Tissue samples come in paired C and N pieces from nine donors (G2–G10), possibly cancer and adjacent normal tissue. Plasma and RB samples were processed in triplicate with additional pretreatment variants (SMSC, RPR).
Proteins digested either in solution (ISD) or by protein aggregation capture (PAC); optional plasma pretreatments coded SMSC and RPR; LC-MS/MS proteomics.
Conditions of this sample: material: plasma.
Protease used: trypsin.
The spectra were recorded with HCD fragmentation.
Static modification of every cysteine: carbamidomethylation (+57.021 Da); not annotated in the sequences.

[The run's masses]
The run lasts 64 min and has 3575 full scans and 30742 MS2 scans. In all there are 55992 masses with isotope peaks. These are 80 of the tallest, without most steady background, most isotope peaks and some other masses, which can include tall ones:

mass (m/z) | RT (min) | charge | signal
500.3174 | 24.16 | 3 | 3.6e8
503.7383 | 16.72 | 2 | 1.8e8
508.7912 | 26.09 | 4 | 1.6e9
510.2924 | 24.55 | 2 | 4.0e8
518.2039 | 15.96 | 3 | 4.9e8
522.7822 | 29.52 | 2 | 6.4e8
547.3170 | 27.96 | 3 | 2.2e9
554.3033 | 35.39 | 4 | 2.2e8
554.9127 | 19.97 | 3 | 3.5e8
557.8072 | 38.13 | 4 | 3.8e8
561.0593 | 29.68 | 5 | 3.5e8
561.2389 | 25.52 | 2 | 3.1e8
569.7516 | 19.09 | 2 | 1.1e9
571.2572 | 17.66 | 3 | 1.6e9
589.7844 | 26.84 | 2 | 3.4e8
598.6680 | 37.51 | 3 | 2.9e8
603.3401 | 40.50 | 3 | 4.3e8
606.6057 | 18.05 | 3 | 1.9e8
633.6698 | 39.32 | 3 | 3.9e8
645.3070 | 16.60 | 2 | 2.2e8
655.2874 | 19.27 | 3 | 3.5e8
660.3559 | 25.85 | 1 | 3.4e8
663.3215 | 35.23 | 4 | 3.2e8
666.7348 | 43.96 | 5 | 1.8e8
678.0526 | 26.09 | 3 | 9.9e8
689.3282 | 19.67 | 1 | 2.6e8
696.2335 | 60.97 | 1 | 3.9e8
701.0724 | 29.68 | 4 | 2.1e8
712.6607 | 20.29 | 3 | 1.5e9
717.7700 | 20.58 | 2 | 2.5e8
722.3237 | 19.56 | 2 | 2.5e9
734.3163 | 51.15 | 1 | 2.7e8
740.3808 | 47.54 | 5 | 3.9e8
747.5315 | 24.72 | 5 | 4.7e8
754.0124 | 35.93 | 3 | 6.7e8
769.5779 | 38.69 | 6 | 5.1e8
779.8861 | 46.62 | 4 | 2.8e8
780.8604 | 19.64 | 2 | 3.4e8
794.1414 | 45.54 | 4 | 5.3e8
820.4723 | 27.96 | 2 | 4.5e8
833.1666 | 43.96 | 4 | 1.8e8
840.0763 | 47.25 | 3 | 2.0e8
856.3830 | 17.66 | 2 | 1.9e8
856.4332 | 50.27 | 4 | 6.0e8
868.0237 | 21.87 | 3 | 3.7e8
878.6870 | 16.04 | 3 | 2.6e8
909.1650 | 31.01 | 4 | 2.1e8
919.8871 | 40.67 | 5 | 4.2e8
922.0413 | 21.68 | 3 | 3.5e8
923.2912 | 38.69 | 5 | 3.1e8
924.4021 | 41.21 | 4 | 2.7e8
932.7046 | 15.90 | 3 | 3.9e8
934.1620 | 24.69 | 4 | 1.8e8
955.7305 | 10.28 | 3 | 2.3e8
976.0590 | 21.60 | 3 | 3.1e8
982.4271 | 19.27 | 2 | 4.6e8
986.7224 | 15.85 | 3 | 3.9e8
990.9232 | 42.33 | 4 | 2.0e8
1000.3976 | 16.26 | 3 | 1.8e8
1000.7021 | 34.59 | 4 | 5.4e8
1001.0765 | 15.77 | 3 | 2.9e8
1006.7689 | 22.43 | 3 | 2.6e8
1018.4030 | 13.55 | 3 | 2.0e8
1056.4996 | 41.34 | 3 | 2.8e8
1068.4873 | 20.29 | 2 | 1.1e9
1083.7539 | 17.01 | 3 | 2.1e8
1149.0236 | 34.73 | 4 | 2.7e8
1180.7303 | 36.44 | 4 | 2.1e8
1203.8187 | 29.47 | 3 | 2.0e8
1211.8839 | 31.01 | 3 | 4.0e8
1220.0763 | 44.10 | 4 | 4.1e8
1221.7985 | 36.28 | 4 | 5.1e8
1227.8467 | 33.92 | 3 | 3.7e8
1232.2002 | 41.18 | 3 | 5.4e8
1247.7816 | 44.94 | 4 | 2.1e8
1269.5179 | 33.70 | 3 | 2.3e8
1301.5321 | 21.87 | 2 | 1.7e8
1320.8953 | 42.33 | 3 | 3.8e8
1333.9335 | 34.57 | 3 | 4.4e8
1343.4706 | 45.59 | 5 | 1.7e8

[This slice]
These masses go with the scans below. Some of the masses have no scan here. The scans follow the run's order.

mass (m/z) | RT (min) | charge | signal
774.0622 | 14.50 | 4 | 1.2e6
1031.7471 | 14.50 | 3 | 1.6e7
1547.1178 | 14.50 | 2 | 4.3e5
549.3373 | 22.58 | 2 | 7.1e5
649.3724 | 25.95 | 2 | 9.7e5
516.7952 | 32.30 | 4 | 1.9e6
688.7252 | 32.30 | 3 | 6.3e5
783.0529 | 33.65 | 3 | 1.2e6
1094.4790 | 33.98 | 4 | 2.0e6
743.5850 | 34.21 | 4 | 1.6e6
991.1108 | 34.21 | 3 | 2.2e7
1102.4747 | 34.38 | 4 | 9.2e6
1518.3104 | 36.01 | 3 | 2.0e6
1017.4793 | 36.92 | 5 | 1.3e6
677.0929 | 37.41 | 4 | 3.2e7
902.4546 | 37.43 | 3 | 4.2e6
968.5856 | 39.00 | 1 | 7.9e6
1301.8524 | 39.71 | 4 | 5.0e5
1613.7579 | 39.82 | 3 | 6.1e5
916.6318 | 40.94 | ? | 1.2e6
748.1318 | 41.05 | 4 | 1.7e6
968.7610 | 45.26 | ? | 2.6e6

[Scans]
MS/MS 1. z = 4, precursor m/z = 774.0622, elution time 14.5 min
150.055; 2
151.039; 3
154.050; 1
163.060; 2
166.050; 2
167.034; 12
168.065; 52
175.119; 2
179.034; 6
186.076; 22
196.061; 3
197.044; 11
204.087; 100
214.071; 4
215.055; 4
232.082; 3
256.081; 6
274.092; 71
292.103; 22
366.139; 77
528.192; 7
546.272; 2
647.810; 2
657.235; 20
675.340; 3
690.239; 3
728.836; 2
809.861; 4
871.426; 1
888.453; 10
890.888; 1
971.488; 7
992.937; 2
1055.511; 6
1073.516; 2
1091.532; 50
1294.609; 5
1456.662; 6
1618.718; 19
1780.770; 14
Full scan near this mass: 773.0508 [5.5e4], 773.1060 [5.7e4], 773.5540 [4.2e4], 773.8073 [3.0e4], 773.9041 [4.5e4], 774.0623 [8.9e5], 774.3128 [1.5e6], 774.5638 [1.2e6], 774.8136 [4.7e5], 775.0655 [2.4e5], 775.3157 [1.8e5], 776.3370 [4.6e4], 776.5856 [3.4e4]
Peak identities: y1 (175.119) | y6 (675.340) | oxonium HexNAc-2H2O (168.065) | oxonium HexNAc-H2O (186.076) | oxonium HexNAc (204.087) | oxonium NeuAc-H2O (274.092) | oxonium NeuAc (292.103) | oxonium HexHexNAc (366.139) | oxonium Hex2HexNAc (528.192) | Y1²⁺ (546.272) | Y2²⁺ (647.810) | oxonium HexHexNAcNeuAc (657.235) | Y3²⁺ (728.836) | Y4²⁺ (809.861) | Y0 (888.453) | Y5²⁺ (890.888) | Y1 (1091.532) | Y2 (1294.609) | Y3 (1456.662) | Y4 (1618.718) | Y5 (1780.770)
Peptide: N[Glycan:HexNAc4Hex5NeuAc2]VTAEQAR
Probability: 90%
Other contenders: n/a

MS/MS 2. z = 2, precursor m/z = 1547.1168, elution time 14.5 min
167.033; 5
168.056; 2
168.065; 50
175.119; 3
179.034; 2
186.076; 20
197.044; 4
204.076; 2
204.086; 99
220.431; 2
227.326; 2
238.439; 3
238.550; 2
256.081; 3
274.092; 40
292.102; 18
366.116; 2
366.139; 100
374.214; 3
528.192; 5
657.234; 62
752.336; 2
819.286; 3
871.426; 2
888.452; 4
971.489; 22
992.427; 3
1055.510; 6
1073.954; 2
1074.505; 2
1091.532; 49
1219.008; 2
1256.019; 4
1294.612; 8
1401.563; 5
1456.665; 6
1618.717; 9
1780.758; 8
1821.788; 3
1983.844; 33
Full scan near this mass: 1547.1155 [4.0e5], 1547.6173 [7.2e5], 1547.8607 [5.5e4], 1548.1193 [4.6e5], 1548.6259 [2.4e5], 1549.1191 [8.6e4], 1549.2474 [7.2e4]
Peak identities: y1 (175.119) | y3 (374.214) | oxonium HexNAc-2H2O (168.065) | oxonium HexNAc-H2O (186.076) | oxonium HexNAc (204.086) | oxonium NeuAc-H2O (274.092) | oxonium NeuAc (292.102) | oxonium HexHexNAc (366.139) | oxonium Hex2HexNAc (528.192) | oxonium HexHexNAcNeuAc (657.234) | Y0 (888.452) | Y1 (1091.532) | Y2 (1294.612) | Y3 (1456.665) | Y4 (1618.717) | Y5 (1780.758)
Peptide: N[Glycan:HexNAc4Hex5NeuAc2]VTAEQAR
Probability: 90%
Other contenders: n/a

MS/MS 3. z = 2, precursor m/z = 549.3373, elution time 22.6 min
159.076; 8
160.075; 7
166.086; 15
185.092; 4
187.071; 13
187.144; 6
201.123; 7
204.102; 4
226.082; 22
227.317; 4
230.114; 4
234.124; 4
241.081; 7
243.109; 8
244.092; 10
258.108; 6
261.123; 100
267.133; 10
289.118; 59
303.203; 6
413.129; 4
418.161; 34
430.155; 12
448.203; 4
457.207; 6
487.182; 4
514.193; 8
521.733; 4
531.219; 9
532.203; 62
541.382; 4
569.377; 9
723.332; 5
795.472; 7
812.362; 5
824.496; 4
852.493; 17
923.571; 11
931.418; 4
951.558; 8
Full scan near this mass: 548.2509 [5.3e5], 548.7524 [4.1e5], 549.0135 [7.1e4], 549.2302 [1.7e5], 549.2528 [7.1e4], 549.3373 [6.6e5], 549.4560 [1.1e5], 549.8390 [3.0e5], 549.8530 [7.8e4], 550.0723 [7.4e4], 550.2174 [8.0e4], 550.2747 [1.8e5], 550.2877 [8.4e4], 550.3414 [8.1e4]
Peak identities: y3 (303.203) | b5 (569.377) | b7 (795.472) | b8 (852.493) | b9 (951.558) | a2 (187.144) | a5 (541.382) | a8 (824.496) | a9 (923.571)
Peptide: TLRVVPEGVK
Probability: 90%
Other contenders: n/a

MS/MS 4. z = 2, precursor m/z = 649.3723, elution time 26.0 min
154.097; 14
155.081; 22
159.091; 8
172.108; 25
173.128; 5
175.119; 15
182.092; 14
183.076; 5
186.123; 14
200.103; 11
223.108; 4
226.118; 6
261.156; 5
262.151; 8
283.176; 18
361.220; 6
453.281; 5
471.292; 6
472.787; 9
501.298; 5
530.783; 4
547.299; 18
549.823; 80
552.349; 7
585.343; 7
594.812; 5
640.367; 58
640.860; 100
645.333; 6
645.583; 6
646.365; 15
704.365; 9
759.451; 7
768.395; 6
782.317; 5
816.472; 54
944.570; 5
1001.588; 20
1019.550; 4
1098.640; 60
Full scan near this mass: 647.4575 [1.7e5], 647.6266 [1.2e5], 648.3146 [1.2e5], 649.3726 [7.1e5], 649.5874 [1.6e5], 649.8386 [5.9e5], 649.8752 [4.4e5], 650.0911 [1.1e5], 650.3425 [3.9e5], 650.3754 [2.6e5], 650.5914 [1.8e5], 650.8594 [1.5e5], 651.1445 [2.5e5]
Peak identities: y1 (175.119) | y2 (262.151) | y3 (361.220) | y4 (547.299) | y5 (646.365) | y6 (759.451) | y7 (816.472) | y8 (944.570) | y8²⁺ (472.787) | y9 (1001.588) | y9²⁺ (501.298) | y10 (1098.640) | y10²⁺ (549.823) | y11²⁺ (585.343) | b2 (200.103) | b2-H2O (182.092) | b2-NH3 (183.076) | a2 (172.108) | precursor-H2O²⁺ (640.367) | precursor-NH3²⁺ (640.860) | int PG (155.081) | int GK (186.123) | int APG (226.118) | int PGK (283.176) | int PGKGL (453.281) | int PGKGLV (552.349) | imm. W (159.091)
Peptide: QAPGKGLVWVSR
Probability: 99%
Other contenders: n/a

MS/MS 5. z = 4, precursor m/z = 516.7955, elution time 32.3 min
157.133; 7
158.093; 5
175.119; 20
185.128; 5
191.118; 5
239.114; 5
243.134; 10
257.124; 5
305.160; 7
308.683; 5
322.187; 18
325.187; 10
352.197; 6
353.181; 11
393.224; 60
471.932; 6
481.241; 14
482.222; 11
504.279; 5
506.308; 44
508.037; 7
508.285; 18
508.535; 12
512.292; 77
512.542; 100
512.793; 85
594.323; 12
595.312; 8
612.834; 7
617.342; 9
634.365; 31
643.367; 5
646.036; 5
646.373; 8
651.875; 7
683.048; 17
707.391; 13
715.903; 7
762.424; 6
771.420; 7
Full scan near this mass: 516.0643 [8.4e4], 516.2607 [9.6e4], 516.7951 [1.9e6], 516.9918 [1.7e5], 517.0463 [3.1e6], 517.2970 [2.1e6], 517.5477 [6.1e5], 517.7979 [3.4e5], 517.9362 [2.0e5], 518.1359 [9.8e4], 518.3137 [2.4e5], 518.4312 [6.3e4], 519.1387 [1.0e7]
Peak identities: y1 (175.119) | y2 (322.187) | y3 (393.224) | y4 (506.308) | y5 (634.365) | y6 (762.424) | y17³⁺ (646.036) | b3 (257.124) | b12²⁺ (651.875) | b13²⁺ (715.903) | y2-NH3 (305.160) | y5-NH3 (617.342) | b3-H2O (239.114) | b4-H2O (352.197) | b4-NH3 (353.181) | b5-H2O (481.241) | b5-NH3 (482.222) | b6-H2O (594.323) | b6-NH3 (595.312) | b12-NH3²⁺ (643.367) | b13-NH3²⁺ (707.391) | b14-NH3²⁺ (771.420) | a2 (158.093) | precursor-H2O⁴⁺ (512.292) | precursor-NH3⁴⁺ (512.542) | int AL-CO (157.133) | int AL (185.128) | int LE (243.134) | precursor-NH3⁴⁺ isotope (512.793) | y17³⁺ isotope (646.373)
Peptide: QGALELIKKGYTQQLAFR
Probability: 90%
Other contenders: n/a

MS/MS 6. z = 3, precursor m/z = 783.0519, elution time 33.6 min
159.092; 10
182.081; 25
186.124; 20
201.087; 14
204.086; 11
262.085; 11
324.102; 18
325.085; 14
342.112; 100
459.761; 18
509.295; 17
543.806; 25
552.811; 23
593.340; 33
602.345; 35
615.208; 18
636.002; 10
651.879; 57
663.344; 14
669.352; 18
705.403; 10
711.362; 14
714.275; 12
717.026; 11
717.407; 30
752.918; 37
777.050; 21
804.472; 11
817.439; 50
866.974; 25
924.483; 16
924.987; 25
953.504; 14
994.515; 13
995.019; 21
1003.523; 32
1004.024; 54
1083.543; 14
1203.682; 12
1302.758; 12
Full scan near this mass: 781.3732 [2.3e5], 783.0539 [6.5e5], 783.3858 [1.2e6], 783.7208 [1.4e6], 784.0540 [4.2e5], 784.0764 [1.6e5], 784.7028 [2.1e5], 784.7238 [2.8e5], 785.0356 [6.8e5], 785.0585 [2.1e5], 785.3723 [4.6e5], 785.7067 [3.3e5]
Peak identities: y1 (182.081) | y2 (342.112) | y5 (615.208) | y6 (714.275) | b7 (705.403) | b8 (804.472) | b9²⁺ (459.761) | b10²⁺ (509.295) | b11²⁺ (552.811) | b12 (1203.682) | b12²⁺ (602.345) | b13 (1302.758) | b13²⁺ (651.879) | b15²⁺ (752.918) | b16²⁺ (817.439) | b17²⁺ (866.974) | b18²⁺ (924.483) | b20²⁺ (1003.523) | b21²⁺ (1083.543) | y2-H2O (324.102) | b11-H2O²⁺ (543.806) | b12-H2O²⁺ (593.340) | b20-H2O²⁺ (994.515) | precursor-H2O³⁺ (777.050) | int GK (186.124) | int AE (201.087) | int TC (262.085) | b18²⁺ isotope (924.987) | b20-H2O²⁺ isotope (995.019) | b20²⁺ isotope (1004.024)
Peptide: LAGKPTHVNVSVVMAEVDGTCY
Probability: 99%
Other contenders: n/a

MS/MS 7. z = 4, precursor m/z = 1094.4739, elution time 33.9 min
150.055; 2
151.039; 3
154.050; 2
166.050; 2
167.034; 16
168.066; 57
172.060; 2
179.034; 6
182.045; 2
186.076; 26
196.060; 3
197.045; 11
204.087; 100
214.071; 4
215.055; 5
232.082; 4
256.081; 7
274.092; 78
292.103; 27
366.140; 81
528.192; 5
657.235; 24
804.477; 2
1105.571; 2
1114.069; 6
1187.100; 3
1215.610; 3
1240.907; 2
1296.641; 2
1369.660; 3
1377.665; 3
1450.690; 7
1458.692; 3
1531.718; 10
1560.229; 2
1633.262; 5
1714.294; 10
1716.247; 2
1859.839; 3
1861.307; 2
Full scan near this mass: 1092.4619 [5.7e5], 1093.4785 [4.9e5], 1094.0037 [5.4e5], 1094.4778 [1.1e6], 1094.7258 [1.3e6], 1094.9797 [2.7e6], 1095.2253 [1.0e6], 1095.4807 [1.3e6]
Peak identities: -
Peptide: unassigned

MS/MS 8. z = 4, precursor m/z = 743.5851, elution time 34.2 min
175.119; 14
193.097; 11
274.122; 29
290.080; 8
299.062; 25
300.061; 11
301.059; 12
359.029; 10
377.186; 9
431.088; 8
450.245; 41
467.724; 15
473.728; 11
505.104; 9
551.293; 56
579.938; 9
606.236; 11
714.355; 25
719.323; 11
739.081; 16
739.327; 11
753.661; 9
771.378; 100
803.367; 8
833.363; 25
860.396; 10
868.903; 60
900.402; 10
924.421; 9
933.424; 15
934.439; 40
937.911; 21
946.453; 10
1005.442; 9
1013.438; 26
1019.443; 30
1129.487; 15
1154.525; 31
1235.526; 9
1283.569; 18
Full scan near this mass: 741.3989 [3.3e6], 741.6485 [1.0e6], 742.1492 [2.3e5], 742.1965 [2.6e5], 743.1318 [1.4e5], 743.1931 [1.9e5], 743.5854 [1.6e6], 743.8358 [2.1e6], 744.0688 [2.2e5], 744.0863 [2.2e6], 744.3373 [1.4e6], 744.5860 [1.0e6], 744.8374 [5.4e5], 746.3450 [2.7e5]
Peak identities: y1 (175.119) | y4 (450.245) | y5 (551.293) | y6 (714.355) | y7 (771.378) | y8 (934.439) | y8²⁺ (467.724) | y10 (1154.525) | y11 (1283.569) | y15²⁺ (868.903) | y16²⁺ (933.424) | y17²⁺ (1013.438) | b2 (274.122) | b6 (606.236) | b7 (719.323) | b8 (833.363) | b9 (946.453) | b11 (1235.526) | b17²⁺ (937.911) | b18²⁺ (1019.443) | b20²⁺ (1129.487) | y7-H2O²⁺ (377.186) | y15-NH3²⁺ (860.396) | y16-H2O²⁺ (924.421) | b16-H2O²⁺ (900.402) | precursor-H2O⁴⁺ (739.081) | precursor-NH3⁴⁺ (739.327) | int CE (290.080)
Peptide: LCMGSGLNLCEPNNKEGYYGYTGAFR
Probability: 99%
Other contenders: n/a

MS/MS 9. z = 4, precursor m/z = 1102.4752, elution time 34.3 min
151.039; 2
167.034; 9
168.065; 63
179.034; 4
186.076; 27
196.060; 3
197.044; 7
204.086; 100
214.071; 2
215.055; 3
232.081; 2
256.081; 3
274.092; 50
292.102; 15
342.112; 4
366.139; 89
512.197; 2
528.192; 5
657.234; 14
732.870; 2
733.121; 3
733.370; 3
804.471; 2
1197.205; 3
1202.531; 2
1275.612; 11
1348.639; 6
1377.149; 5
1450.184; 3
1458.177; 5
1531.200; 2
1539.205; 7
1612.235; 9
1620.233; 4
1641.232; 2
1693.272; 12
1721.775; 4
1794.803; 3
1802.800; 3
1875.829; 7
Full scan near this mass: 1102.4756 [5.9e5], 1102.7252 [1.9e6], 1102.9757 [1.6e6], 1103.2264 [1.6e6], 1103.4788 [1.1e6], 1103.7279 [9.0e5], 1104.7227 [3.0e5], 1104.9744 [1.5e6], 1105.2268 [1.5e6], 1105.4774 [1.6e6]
Peak identities: -
Peptide: none found

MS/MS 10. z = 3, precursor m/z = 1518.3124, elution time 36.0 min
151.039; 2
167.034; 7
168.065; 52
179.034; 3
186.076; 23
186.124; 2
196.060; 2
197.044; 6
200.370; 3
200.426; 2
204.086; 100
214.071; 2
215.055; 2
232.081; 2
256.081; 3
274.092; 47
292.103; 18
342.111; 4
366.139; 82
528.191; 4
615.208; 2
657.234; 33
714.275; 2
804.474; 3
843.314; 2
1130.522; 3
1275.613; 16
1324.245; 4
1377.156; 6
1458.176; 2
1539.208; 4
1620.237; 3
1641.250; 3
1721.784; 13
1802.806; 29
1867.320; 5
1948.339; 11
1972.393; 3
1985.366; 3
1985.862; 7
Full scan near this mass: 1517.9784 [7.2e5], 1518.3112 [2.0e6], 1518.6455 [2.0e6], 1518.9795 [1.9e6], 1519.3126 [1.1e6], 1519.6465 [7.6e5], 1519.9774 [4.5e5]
Peak identities: y2 (342.111) | y5 (615.208) | y6 (714.275) | y7 (843.314) | b8 (804.474) | oxonium HexNAc-2H2O (168.065) | oxonium HexNAc-H2O (186.076) | oxonium HexNAc (204.086) | oxonium NeuAc-H2O (274.092) | oxonium NeuAc (292.103) | oxonium HexHexNAc (366.139) | oxonium Hex2HexNAc (528.191) | oxonium HexHexNAcNeuAc (657.234) | Y1²⁺ (1275.613) | Y2²⁺ (1377.156) | Y3²⁺ (1458.176) | Y4²⁺ (1539.208) | Y5²⁺ (1620.237) | int GK (186.124)
Peptide: LAGKPTHVN[Glycan:HexNAc4Hex5NeuAc2]VSVVMAEVDGTCY with an M+1 precursor
Probability: 90%
Other contenders: n/a

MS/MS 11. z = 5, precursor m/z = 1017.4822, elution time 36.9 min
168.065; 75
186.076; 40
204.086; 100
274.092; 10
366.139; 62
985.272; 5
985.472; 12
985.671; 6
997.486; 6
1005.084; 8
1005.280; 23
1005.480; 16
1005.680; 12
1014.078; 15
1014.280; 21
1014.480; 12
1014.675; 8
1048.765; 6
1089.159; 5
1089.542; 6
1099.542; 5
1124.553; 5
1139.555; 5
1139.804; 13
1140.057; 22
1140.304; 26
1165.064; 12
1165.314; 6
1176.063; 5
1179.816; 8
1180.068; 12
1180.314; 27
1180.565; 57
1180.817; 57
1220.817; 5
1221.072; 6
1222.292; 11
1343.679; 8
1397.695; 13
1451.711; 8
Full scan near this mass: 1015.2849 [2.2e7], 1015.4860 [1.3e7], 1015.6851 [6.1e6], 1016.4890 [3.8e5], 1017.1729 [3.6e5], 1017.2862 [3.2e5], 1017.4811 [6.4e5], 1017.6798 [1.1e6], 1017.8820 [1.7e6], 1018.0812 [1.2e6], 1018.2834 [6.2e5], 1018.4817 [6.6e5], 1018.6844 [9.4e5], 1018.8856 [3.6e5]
Peak identities: -
Peptide: not identified

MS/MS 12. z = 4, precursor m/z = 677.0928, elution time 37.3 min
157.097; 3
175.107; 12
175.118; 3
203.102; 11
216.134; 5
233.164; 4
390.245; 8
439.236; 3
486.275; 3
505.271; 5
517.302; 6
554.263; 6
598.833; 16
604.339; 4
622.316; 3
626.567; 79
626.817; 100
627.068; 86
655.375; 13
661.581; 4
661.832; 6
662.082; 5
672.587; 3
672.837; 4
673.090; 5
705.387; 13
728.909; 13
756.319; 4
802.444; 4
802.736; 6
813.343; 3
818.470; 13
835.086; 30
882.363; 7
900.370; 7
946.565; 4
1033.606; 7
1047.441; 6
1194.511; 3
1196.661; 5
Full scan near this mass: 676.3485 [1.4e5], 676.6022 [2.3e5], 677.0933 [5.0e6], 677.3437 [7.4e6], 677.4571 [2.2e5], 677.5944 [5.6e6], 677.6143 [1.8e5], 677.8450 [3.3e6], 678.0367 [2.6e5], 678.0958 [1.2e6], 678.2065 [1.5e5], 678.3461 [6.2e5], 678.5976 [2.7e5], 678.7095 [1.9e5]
Peak identities: y1 (175.118) | y3 (390.245) | y4 (505.271) | y5 (604.339) | y6 (705.387) | y7 (818.470) | y8 (946.565) | y9 (1033.606) | y9²⁺ (517.302) | y10 (1196.661) | y10²⁺ (598.833) | y11²⁺ (655.375) | y12²⁺ (728.909) | y12³⁺ (486.275) | y13²⁺ (802.444) | y21³⁺ (802.736) | y22³⁺ (835.086) | y22⁴⁺ (626.567) | b2 (203.102) | a2 (175.107) | precursor-H2O⁴⁺ (672.587) | precursor-NH3⁴⁺ (672.837) | int PPML (439.236) | int PPMLD (554.263) | y22⁴⁺ isotope (626.817) | y22⁴⁺ 2nd isotope (627.068) | precursor-NH3⁴⁺ isotope (673.090)
Peptide: TTPPMLDSDGSFFLYSKLTVDKSR
Probability: 99%
Other contenders: n/a

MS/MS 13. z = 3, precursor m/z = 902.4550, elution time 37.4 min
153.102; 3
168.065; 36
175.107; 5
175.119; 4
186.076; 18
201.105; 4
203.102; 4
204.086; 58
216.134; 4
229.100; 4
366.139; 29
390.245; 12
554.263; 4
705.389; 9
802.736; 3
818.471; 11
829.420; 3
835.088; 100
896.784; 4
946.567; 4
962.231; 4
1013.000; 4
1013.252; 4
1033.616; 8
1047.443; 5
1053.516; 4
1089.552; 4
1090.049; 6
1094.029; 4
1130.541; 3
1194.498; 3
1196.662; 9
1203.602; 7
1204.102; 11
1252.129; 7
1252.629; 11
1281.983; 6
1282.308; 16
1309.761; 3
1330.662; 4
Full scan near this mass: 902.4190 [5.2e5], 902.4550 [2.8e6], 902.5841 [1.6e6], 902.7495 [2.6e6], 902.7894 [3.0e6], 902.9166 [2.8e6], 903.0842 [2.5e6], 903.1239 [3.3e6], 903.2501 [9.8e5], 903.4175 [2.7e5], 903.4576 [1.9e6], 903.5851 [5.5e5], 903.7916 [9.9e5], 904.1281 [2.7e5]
The same neutral mass as scan 12, in a different charge state and at about the same time. Recurring here: scan 12's y1, y3, y6, y7, y8, y10, y21³⁺ and y22³⁺.
Peak identities: y1 (175.119) | y3 (390.245) | y6 (705.389) | y7 (818.471) | y8 (946.567) | y10 (1196.662) | y19²⁺ (1089.552) | y21²⁺ (1203.602) | y21³⁺ (802.736) | y22²⁺ (1252.129) | y22³⁺ (835.088) | b2 (203.102) | a2 (175.107) | precursor-NH3³⁺ (896.784) | int PPMLD (554.263) | y19²⁺ isotope (1090.049) | y21²⁺ isotope (1204.102) | y22²⁺ isotope (1252.629)
Peptide: TTPPMLDSDGSFFLYSKLTVDKSR
Probability: 90%
Other contenders: n/a

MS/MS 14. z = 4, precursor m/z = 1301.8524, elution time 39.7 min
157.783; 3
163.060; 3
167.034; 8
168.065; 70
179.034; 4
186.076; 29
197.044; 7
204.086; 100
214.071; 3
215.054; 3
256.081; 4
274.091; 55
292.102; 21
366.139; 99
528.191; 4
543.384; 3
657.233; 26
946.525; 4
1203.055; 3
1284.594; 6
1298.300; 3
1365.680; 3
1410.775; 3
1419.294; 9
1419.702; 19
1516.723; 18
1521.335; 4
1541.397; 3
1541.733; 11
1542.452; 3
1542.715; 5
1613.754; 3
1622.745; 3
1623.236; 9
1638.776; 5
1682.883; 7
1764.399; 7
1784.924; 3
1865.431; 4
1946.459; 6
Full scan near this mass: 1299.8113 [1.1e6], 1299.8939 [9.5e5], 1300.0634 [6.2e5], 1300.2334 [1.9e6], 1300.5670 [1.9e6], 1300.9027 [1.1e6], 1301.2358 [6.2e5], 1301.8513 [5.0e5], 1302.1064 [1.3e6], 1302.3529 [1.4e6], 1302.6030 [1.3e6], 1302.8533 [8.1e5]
Peak identities: -
Peptide: no confident match

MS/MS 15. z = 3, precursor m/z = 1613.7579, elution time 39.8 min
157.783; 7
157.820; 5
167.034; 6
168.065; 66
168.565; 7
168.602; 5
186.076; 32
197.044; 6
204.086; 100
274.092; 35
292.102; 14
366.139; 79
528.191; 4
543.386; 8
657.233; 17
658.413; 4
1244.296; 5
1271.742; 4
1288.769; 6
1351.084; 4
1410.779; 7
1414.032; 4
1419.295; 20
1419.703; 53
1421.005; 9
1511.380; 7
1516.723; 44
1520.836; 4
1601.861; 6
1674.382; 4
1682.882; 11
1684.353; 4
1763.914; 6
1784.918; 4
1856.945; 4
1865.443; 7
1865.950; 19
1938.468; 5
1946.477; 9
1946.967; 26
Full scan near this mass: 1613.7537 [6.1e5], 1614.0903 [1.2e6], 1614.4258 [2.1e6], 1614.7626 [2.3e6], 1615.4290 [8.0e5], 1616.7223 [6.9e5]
Peak identities: -
Peptide: unknown

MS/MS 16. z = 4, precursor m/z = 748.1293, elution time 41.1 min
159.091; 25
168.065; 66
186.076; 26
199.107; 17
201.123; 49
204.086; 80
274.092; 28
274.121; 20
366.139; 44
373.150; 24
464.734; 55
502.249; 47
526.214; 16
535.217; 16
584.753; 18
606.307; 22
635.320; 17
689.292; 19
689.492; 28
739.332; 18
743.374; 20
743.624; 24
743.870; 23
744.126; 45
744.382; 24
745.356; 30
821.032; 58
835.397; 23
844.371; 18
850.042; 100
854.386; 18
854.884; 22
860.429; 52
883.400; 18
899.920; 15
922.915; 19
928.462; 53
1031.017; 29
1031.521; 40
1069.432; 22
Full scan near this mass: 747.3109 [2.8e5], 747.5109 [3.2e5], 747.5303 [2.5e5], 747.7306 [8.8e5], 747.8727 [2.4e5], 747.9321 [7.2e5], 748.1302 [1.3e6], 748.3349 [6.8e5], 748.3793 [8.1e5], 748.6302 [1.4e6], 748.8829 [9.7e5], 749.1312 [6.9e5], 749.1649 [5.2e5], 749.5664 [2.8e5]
Peak identities: y4 (502.249) | y8 (928.462) | y8²⁺ (464.734) | y11²⁺ (635.320) | b2 (274.121) | b14²⁺ (860.429) | b15³⁺ (606.307) | b17²⁺ (1031.017) | precursor-H2O⁴⁺ (743.374) | precursor-NH3⁴⁺ (743.624) | precursor-NH3⁴⁺ isotope (743.870) | precursor-NH3⁴⁺ 2nd isotope (744.126) | precursor-NH3⁴⁺ 3rd isotope (744.382) | b17²⁺ isotope (1031.521)
Peptide: LCFFYNKKSDVGFLPPFPTLDPEEK with an M+1 precursor
Probability: 60%
Other contenders: something unlisted (confidence 40%)

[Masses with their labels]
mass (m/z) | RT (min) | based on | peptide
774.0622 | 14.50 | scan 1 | N[Glycan:HexNAc4Hex5NeuAc2]VTAEQAR
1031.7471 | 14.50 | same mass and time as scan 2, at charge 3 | N[Glycan:HexNAc4Hex5NeuAc2]VTAEQAR
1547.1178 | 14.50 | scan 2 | N[Glycan:HexNAc4Hex5NeuAc2]VTAEQAR
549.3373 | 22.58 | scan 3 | TLRVVPEGVK
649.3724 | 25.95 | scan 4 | QAPGKGLVWVSR
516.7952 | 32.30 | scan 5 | QGALELIKKGYTQQLAFR
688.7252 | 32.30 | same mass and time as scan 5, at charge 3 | QGALELIKKGYTQQLAFR
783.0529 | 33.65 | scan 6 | LAGKPTHVNVSVVMAEVDGTCY
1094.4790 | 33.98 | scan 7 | unknown
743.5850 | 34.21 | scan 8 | LCMGSGLNLCEPNNKEGYYGYTGAFR
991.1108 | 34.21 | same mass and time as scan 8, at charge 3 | LCMGSGLNLCEPNNKEGYYGYTGAFR
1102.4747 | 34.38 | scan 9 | unknown
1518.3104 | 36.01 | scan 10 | LAGKPTHVN[Glycan:HexNAc4Hex5NeuAc2]VSVVMAEVDGTCY with an M+1 precursor
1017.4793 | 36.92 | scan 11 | unknown
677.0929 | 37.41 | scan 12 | TTPPMLDSDGSFFLYSKLTVDKSR
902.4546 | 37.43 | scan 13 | TTPPMLDSDGSFFLYSKLTVDKSR
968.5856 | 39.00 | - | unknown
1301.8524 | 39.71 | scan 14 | unknown
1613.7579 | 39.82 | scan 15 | unknown
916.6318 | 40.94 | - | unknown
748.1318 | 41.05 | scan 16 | LCFFYNKKSDVGFLPPFPTLDPEEK with an M+1 precursor (uncertain)
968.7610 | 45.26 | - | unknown